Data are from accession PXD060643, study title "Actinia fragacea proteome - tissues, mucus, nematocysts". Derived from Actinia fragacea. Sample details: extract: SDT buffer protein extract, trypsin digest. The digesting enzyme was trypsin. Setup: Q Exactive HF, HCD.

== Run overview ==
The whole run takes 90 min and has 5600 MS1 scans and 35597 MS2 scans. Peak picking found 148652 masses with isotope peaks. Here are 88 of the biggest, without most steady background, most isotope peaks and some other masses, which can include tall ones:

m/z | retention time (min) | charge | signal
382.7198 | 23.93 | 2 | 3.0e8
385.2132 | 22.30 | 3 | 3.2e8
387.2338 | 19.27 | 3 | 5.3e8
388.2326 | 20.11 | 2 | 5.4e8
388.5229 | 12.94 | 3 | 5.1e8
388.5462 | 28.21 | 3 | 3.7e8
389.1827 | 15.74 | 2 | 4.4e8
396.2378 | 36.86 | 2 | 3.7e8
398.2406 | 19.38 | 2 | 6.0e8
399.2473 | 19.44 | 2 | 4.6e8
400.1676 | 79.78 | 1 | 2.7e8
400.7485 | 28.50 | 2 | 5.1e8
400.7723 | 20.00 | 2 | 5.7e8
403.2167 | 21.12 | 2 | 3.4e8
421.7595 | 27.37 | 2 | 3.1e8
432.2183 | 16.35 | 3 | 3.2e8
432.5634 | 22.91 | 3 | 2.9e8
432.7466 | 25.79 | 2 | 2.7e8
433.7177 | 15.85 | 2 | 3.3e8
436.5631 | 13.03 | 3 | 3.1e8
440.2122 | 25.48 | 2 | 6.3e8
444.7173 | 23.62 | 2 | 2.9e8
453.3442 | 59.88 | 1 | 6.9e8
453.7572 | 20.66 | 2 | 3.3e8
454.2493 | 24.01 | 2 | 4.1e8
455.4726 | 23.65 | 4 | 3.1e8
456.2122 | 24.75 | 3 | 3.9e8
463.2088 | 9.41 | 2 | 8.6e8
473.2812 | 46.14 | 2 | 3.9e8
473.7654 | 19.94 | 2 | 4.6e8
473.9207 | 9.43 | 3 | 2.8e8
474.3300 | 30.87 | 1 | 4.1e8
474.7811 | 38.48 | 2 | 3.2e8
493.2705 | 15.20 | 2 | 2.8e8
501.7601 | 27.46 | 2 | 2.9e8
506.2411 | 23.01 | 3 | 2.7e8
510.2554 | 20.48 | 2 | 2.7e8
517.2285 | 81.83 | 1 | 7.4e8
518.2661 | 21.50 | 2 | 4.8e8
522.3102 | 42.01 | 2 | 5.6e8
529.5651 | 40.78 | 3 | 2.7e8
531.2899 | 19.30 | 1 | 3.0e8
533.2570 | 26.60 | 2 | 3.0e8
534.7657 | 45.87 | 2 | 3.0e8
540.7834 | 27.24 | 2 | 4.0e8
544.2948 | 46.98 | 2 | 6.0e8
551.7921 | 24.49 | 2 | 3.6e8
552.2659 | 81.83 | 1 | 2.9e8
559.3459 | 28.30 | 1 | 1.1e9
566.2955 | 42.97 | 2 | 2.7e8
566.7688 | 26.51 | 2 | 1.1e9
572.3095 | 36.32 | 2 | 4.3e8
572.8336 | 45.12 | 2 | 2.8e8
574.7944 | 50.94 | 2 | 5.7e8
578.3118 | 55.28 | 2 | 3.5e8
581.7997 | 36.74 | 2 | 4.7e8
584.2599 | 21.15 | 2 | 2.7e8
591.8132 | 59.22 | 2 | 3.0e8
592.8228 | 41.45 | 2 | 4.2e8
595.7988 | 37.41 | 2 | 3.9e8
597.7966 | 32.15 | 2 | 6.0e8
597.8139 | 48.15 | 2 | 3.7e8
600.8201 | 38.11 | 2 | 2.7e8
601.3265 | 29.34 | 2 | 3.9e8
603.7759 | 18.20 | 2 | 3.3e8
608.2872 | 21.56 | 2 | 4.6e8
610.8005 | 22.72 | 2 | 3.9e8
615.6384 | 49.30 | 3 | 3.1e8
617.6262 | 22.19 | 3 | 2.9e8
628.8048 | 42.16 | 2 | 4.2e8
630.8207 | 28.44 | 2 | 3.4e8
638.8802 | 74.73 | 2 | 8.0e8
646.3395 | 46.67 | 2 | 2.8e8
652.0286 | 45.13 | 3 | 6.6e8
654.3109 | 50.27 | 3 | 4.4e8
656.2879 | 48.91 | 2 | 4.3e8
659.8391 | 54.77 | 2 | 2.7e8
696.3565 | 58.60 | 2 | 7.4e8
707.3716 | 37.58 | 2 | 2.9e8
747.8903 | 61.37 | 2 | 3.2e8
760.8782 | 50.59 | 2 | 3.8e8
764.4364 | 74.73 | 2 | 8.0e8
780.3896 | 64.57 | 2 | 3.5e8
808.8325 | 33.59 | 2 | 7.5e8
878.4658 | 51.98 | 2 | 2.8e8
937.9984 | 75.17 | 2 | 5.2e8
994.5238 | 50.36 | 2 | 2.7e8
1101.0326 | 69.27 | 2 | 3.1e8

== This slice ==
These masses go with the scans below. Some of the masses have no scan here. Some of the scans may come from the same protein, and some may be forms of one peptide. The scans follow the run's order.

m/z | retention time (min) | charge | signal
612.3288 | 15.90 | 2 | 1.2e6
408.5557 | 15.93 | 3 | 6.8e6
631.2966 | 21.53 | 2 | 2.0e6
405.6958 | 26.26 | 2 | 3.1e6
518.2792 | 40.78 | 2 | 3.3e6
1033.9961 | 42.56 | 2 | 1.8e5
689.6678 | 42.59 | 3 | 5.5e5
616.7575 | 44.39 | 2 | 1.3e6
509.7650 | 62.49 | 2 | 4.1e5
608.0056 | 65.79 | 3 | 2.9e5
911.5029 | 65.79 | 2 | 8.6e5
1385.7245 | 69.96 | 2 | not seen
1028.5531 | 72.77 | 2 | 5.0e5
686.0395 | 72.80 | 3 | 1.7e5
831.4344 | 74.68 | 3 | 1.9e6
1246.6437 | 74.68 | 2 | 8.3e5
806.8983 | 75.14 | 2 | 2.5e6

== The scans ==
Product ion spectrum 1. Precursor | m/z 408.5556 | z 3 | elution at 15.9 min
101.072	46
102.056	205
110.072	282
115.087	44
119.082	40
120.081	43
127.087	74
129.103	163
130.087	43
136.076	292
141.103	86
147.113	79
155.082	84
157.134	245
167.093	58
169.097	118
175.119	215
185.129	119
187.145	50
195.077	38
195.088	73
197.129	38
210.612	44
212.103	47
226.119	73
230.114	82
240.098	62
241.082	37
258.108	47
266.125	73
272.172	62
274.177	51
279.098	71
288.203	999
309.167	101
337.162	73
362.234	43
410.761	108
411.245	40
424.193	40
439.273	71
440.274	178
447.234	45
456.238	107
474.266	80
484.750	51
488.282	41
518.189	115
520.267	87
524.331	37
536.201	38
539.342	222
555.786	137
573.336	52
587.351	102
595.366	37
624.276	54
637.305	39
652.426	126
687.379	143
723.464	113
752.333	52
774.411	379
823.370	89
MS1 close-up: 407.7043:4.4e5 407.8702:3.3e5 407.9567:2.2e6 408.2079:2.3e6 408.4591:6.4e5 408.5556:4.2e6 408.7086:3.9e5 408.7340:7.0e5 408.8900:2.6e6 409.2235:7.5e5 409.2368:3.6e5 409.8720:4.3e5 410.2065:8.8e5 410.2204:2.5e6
Interpretation: IAAGHSNVADIR
Confidence in the match: 99%
Identified fragments: imm H at 110.07 | a2 at 157.13 | int. GH-28 at 167.09 | y1 at 175.12 | b2 at 185.13 | int. GH at 195.09 | int. AGH at 266.13 | y2 at 288.20 | int. AAGH at 337.16 | y8-18(2+) at 447.23 | y8(2+) at 456.24 | y4 at 474.27 | y9(2+) at 484.75 | y10(2+) at 520.27 | y11(2+) at 555.79 | y5 at 573.34 | y6 at 687.38 | y7 at 774.41
Likely interfering peptide: QEYDESGPAIVHRK (4+), giving y1 at 147.11 | b2 at 258.11 | y3 at 440.27 | b4 at 536.20 | y4 at 539.34 | y5 at 652.43 | y6 at 723.46

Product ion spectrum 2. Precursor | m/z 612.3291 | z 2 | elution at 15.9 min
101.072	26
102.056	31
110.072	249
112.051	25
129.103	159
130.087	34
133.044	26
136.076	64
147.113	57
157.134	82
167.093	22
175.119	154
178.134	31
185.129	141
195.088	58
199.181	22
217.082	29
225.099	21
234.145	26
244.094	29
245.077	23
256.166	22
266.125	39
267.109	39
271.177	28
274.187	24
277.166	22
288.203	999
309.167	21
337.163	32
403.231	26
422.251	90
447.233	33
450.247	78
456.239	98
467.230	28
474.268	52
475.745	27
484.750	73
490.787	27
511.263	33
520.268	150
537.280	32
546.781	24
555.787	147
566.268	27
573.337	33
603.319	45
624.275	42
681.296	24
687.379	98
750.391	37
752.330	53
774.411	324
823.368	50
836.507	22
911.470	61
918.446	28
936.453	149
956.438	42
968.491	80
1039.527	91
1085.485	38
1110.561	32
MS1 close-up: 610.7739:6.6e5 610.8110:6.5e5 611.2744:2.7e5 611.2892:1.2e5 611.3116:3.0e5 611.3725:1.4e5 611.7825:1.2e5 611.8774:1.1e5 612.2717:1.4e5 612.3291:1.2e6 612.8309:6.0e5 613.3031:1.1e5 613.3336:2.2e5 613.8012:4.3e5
Same neutral mass as scan 1, at another charge and at about the same time. Shared peaks include scan 1's y4, y5, y6, y7, y8(2+), y9(2+), y10(2+) and y11(2+).
Interpretation: IAAGHSNVADIR
Confidence in the match: 99%
Identified fragments: imm H at 110.07 | a2 at 157.13 | int. GH-28 at 167.09 | y1 at 175.12 | b2 at 185.13 | int. GH at 195.09 | int. HS at 225.10 | b3 at 256.17 | int. AGH at 266.13 | y2-17 at 271.18 | y2 at 288.20 | int. AAGH at 337.16 | y3 at 403.23 | a5 at 422.25 | y8-18(2+) at 447.23 | b5 at 450.25 | y8(2+) at 456.24 | y4 at 474.27 | y9-18(2+) at 475.75 | y9(2+) at 484.75 | y10-18(2+) at 511.26 | y10(2+) at 520.27 | b6 at 537.28 | y11-18(2+) at 546.78 | y11(2+) at 555.79 | y5 at 573.34 | parent-18(2+) at 603.32 | y6 at 687.38 | b8 at 750.39 | y7 at 774.41 | y8 at 911.47 | b10-18 at 918.45 | b10 at 936.45 | y9 at 968.49 | y10 at 1039.53 | y11 at 1110.56

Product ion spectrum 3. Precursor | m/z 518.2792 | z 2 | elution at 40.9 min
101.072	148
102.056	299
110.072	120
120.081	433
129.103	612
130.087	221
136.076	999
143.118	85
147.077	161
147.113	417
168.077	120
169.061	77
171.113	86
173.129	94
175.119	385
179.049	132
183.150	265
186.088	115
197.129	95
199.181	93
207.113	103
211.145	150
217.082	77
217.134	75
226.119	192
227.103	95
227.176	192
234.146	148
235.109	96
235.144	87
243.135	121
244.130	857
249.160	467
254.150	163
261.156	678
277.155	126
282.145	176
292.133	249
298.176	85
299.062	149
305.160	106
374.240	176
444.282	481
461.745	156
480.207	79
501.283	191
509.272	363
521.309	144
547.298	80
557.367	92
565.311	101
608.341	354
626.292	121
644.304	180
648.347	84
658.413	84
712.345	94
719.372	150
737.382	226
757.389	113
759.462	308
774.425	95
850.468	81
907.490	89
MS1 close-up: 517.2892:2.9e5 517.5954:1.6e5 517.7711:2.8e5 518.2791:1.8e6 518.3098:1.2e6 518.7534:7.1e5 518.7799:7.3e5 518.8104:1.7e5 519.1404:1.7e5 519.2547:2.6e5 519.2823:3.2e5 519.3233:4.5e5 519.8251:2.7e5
Interpretation: QGLESFINK
Confidence in the match: 99%
Identified fragments: a1 at 101.07 | imm E at 102.06 | imm F at 120.08 | y1-18 at 129.10 | y1-17 at 130.09 | y1 at 147.11 | b2-18 at 168.08 | b2-17 at 169.06 | b2 at 186.09 | y2-17 at 244.13 | y2 at 261.16 | b3-17 at 282.15 | y3 at 374.24 | parent-18(2+) at 509.27 | y4 at 521.31 | y5 at 608.34 | b6-18 at 644.30 | y6-18 at 719.37 | y6 at 737.38 | b7-18 at 757.39 | y7 at 850.47 | y8 at 907.49

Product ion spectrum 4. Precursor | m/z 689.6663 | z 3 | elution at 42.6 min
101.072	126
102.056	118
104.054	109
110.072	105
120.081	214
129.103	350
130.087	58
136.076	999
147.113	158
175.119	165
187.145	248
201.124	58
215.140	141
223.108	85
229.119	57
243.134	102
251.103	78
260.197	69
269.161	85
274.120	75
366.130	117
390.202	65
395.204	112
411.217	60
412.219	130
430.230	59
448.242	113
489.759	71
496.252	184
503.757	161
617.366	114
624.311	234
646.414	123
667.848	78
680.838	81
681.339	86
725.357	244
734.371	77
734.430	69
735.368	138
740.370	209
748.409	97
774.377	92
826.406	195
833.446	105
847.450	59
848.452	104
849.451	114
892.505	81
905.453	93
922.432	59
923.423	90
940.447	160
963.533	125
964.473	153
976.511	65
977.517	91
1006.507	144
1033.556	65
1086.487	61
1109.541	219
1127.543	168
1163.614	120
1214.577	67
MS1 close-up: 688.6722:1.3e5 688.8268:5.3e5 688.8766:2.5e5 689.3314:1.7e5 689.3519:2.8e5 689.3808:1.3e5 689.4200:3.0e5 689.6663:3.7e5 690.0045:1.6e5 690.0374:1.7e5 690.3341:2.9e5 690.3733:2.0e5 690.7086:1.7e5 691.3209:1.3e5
Interpretation: KFIEVMSEYNTTQTGYR
Confidence in the match: 99%
Identified fragments: imm Q at 101.07 | imm E at 102.06 | imm M at 104.05 | imm F at 120.08 | imm Y at 136.08 | y1 at 175.12 | int. EV-28 at 201.12 | int. IE-28 at 215.14 | int. EV at 229.12 | int. IE at 243.13 | int. FIE at 390.20 | y3 at 395.20 | y4 at 496.25 | b5 at 617.37 | y5 at 624.31 | y6 at 725.36 | b6 at 748.41 | y7 at 826.41 | y8-18 at 922.43 | y8-17 at 923.42 | y8 at 940.45 | b8 at 964.47 | y9-17 at 1086.49 | b9-18 at 1109.54 | b9 at 1127.54

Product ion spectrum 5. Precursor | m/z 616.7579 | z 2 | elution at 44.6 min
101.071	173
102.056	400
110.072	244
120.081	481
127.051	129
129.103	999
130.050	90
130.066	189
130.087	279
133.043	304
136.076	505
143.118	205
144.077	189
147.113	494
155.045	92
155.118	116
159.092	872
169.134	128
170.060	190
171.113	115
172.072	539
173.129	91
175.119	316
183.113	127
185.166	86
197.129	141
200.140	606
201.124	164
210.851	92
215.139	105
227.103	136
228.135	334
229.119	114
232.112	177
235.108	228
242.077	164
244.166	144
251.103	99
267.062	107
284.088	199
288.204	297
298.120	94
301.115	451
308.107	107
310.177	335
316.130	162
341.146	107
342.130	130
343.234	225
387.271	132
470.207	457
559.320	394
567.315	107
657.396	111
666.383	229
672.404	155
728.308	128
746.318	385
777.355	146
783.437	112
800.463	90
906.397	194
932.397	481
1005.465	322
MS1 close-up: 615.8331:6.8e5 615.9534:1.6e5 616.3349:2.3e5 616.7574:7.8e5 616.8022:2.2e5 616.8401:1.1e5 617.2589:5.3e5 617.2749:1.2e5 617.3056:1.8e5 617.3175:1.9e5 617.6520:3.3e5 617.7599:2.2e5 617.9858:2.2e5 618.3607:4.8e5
Interpretation: NGEWEFC(+57.02)YK
Confidence in the match: 99%
Identified fragments: imm E at 102.06 | imm F at 120.08 | y1-18 at 129.10 | y1-17 at 130.09 | imm C(cam) at 133.04 | imm Y at 136.08 | a2 at 144.08 | y1 at 147.11 | b2-17 at 155.05 | imm W at 159.09 | b2 at 172.07 | b3-17 at 284.09 | b3 at 301.12 | y2 at 310.18 | y3 at 470.21 | y5-18 at 728.31 | y5 at 746.32 | y6 at 932.40

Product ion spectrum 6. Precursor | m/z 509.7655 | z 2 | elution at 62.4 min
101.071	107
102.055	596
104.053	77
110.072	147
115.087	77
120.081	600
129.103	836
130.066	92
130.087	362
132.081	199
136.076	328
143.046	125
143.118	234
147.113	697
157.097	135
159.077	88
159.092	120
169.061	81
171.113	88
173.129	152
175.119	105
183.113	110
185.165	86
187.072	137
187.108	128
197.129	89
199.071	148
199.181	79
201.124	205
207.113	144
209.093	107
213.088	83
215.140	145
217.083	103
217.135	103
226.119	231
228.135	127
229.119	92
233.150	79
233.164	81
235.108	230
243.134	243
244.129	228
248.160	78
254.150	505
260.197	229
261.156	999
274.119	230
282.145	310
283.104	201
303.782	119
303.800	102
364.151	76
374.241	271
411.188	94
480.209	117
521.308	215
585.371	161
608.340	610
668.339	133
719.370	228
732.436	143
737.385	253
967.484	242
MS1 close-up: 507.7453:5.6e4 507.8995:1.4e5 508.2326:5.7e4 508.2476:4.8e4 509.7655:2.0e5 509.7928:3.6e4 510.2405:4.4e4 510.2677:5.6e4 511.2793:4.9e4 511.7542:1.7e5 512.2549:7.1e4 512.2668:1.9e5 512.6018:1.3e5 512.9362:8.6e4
Compared with scan 3, this peptide measures about 17.03 Da lighter. Recurring here: scan 3's y1, y2, y3, y4, y5 and y6. Shifted by that mass: that scan's b2 to 169.06.
Interpretation: (-17.03)-QGLESFINK
Confidence in the match: 99%
Identified fragments: imm Q at 101.07 | imm E at 102.06 | imm F at 120.08 | y1-18 at 129.10 | y1-17 at 130.09 | int. GL-28 at 143.12 | y1 at 147.11 | b2 at 169.06 | int. GL at 171.11 | int. ES-18 at 199.07 | int. SF-28 at 207.11 | int. LE-28 at 215.14 | int. ES at 217.08 | int. IN at 228.14 | int. SF at 235.11 | int. LE at 243.13 | y2-17 at 244.13 | a3 at 254.15 | y2 at 261.16 | b3 at 282.15 | int. ESF at 364.15 | y3 at 374.24 | b4 at 411.19 | b5-18 at 480.21 | y4 at 521.31 | y5 at 608.34 | y6-18 at 719.37 | y6 at 737.39

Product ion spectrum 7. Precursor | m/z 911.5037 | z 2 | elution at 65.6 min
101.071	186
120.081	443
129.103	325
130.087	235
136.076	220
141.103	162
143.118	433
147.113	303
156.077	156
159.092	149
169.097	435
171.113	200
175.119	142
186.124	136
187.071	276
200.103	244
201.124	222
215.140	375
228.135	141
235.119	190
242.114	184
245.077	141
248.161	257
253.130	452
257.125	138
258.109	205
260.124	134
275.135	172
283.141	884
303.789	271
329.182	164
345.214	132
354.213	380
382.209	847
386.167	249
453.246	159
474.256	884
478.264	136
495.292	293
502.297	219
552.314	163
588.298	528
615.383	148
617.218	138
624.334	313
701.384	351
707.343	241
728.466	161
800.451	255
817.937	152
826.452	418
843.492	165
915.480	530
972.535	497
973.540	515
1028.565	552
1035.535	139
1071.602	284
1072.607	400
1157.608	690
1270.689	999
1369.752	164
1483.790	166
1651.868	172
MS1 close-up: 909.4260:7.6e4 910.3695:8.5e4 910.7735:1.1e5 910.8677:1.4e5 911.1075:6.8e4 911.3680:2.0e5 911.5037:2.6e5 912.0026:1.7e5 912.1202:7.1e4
Interpretation: AVPANVLEIDVINPETK
Confidence in the match: 99%
Identified fragments: y1-18 at 129.10 | y1-17 at 130.09 | a2 at 143.12 | y1 at 147.11 | b2 at 171.11 | y2 at 248.16 | int. PAN at 283.14 | int. VPAN at 382.21 | b5 at 453.25 | y4 at 474.26 | int. PANVL at 495.29 | b6 at 552.31 | y5 at 588.30 | int. PANVLE at 624.33 | y6 at 701.38 | y7 at 800.45 | y15-17(2+) at 817.94 | y15(2+) at 826.45 | y8 at 915.48 | y9 at 1028.57 | y10 at 1157.61 | y11 at 1270.69 | y12 at 1369.75 | y13 at 1483.79

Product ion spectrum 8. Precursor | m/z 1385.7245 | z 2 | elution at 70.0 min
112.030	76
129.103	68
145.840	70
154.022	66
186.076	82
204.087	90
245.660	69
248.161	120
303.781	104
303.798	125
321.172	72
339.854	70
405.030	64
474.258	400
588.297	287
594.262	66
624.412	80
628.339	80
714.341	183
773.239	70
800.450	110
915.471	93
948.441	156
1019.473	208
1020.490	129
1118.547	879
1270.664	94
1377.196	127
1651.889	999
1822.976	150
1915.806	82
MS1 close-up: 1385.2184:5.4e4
Interpretation: KQNLDDAYAVPANVLEIDVINPETK isolated at M+1
Confidence in the match: 90%
Identified fragments: y1-18 at 129.10 | y2 at 248.16 | y4 at 474.26 | y5 at 588.30 | b6 at 714.34 | y7 at 800.45 | y8 at 915.47 | b8 at 948.44 | b9 at 1019.47 | b10 at 1118.55 | y15 at 1651.89

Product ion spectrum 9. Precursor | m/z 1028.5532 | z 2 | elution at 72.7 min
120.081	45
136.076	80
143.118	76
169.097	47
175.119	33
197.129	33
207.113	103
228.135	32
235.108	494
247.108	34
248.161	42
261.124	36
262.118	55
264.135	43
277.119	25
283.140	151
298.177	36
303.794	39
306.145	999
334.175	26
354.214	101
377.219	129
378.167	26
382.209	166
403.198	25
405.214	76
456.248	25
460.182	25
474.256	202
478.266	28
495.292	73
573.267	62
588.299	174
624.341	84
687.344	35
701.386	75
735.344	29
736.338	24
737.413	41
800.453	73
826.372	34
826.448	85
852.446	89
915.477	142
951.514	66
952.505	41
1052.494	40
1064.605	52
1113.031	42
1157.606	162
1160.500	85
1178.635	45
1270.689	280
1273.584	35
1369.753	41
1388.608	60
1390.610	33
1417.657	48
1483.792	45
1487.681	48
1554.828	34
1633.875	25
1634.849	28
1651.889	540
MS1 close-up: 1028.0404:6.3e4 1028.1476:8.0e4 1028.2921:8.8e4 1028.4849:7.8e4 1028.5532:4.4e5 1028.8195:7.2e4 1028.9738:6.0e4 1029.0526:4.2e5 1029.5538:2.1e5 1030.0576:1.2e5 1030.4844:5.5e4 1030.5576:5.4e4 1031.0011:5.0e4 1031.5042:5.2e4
Against scan 7, the neutral mass is about 234.10 Da heavier. Shared peaks include that scan's y6, y7, y8, y10, y11, y12, y13 and y15(2+). Moved by the same mass: that scan's b2 to 405.21 (b4 here), b5 to 687.34 (b7 here).
Interpretation: AYAVPANVLEIDVINPETK
Confidence in the match: 99%
Identified fragments: imm Y at 136.08 | int. PA at 169.10 | int. VP at 197.13 | a2 at 207.11 | int. IN at 228.14 | b2 at 235.11 | y2 at 248.16 | int. PAN at 283.14 | b3 at 306.15 | int. YAV at 334.18 | a4 at 377.22 | int. VPAN at 382.21 | b4 at 405.21 | y4-18 at 456.25 | y4 at 474.26 | int. PANVL at 495.29 | y5 at 588.30 | b7 at 687.34 | y6 at 701.39 | y7 at 800.45 | y15(2+) at 826.45 | y8 at 915.48 | y10 at 1157.61 | y11 at 1270.69 | y12 at 1369.75 | y13 at 1483.79 | y14 at 1554.83 | y15-18 at 1633.88 | y15 at 1651.89

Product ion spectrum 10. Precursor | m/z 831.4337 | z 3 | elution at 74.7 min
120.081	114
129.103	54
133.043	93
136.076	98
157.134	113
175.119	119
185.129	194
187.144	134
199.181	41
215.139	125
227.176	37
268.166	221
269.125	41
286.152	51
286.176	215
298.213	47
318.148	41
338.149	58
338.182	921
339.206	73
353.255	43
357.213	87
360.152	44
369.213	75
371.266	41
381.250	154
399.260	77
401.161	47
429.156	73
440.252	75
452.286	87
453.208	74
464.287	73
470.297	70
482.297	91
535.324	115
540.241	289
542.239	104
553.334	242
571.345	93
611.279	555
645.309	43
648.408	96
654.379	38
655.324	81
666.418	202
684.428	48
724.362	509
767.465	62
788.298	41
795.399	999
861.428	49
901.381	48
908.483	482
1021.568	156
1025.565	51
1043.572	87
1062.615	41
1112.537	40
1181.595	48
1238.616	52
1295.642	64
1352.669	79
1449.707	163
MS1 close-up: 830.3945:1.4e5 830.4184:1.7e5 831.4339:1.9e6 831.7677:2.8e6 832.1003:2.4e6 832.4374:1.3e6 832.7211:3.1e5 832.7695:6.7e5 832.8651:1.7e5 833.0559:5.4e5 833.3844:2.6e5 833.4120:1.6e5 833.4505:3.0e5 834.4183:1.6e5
Interpretation: LATIATITGNSPGGGC(+57.02)LIALASDYR
Confidence in the match: 99%
Identified fragments: imm C(cam) at 133.04 | imm Y at 136.08 | a2 at 157.13 | y1 at 175.12 | b2 at 185.13 | int. TI-28 at 187.14 | int. LI-28 at 199.18 | int. TI at 215.14 | int. LI at 227.18 | b3-18 at 268.17 | int. PGGG at 269.13 | b3 at 286.18 | int. LIA at 298.21 | y2 at 338.18 | int. ATIA at 357.21 | int. TGNS at 360.15 | a4 at 371.27 | b4-18 at 381.25 | b4 at 399.26 | int. PGGGC(+57.02) at 429.16 | b5-18 at 452.29 | y3 at 453.21 | b5 at 470.30 | y4 at 540.24 | int. PGGGC(+57.02)L at 542.24 | b6-18 at 553.33 | b6 at 571.35 | y5 at 611.28 | b7-18 at 666.42 | b7 at 684.43 | y6 at 724.36 | b8-18 at 767.47 | y7 at 795.40 | y8 at 908.48 | y9 at 1021.57 | b11-18 at 1025.57 | b11 at 1043.57 | y10 at 1181.60 | y11 at 1238.62 | y12 at 1295.64 | y13 at 1352.67 | y14 at 1449.71

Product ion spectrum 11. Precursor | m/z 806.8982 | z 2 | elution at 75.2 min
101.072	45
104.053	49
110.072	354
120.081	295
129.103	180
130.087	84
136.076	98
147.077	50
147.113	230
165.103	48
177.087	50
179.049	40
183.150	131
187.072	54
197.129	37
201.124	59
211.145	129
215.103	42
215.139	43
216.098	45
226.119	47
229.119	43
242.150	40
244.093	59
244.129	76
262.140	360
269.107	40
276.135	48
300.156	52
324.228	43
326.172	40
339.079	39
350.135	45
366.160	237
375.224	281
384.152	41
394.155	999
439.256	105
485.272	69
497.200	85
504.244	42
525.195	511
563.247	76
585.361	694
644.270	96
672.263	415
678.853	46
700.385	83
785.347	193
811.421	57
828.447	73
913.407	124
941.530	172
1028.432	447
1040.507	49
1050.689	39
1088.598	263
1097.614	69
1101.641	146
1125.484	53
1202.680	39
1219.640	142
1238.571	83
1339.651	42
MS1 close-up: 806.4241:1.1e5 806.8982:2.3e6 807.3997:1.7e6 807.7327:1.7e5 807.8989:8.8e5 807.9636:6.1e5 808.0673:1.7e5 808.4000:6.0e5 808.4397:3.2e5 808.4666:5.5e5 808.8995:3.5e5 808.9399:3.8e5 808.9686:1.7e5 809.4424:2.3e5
Interpretation: C(+39.99)LHMFLQDPIIDK
Confidence in the match: 75%
Competing matches: none of these - 25%
Identified fragments: imm Q at 101.07 | imm M at 104.05 | imm H at 110.07 | imm F at 120.08 | y1-18 at 129.10 | y1-17 at 130.09 | y1 at 147.11 | int. PI-28 at 183.15 | int. ID-28 at 201.12 | int. PI at 211.15 | int. QD-28 at 216.10 | int. ID at 229.12 | int. LQ at 242.15 | int. QD at 244.09 | y2-18 at 244.13 | y2 at 262.14 | int. HM at 269.11 | int. PII at 324.23 | int. DPI at 326.17 | a3 at 366.16 | y3 at 375.22 | b3 at 394.16 | int. DPII at 439.26 | a4 at 497.20 | int. FLQD at 504.24 | b4 at 525.20 | b9(2+) at 563.25 | y5 at 585.36 | a5 at 644.27 | b5 at 672.26 | y11(2+) at 678.85 | y6 at 700.39 | b6 at 785.35 | y7-17 at 811.42 | y7 at 828.45 | b7 at 913.41 | y8 at 941.53 | b8 at 1028.43 | y9 at 1088.60 | b9 at 1125.48 | y10 at 1219.64 | b10 at 1238.57

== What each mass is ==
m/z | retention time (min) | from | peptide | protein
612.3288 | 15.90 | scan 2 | IAAGHSNVADIR | Syntaxin-like (A0A6P8HA79)
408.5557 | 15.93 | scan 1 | IAAGHSNVADIR | Syntaxin-like (A0A6P8HA79)
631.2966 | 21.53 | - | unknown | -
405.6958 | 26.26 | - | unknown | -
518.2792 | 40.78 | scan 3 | QGLESFINK | Sorting nexin-3 (A0A6P8GYY9)
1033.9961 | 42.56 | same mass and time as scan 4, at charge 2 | KFIEVMSEYNTTQTGYR | Syntaxin-like (A0A6P8HA79)
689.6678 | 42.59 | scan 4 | KFIEVMSEYNTTQTGYR | Syntaxin-like (A0A6P8HA79)
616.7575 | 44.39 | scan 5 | NGEWEFC(+57.02)YK | ADP-ribosylhydrolase ARH1 (A0A6P8I7S4)
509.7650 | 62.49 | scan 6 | (-17.03)-QGLESFINK | Sorting nexin-3 (A0A6P8GYY9)
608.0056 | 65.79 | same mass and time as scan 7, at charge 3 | AVPANVLEIDVINPETK | Sorting nexin-3 (A0A6P8GYY9)
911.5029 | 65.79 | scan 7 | AVPANVLEIDVINPETK | Sorting nexin-3 (A0A6P8GYY9)
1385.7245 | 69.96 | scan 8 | KQNLDDAYAVPANVLEIDVINPETK isolated at M+1 | Sorting nexin-3 (A0A6P8GYY9)
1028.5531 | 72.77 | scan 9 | AYAVPANVLEIDVINPETK | Sorting nexin-3 (A0A6P8GYY9)
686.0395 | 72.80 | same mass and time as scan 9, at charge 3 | AYAVPANVLEIDVINPETK | Sorting nexin-3 (A0A6P8GYY9)
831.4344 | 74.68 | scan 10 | LATIATITGNSPGGGC(+57.02)LIALASDYR | Enoyl-CoA delta isomerase 1, mitochondrial (A0A6P8HUE9)
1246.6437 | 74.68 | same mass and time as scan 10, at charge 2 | LATIATITGNSPGGGC(+57.02)LIALASDYR | Enoyl-CoA delta isomerase 1, mitochondrial (A0A6P8HUE9)
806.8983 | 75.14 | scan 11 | C(+39.99)LHMFLQDPIIDK (uncertain) | Sorting nexin-3 (A0A6P8GYY9), if the peptide is right

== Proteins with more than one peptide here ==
- Scans 1, 2 and 4: 2 peptides of Syntaxin-like (LOC116289674, A0A6P8HA79, Actinia tenebrosa). These scans cover residues 112-123 and 135-151 of its 297 residues.
- Scans 3, 6, 7, 8 and 9: 4 peptides of Sorting nexin-3 (LOC116286972, A0A6P8GYY9, Actinia tenebrosa). These scans cover residues 20-44 and 125-133 of its 167 residues. Scan 11 may belong here too.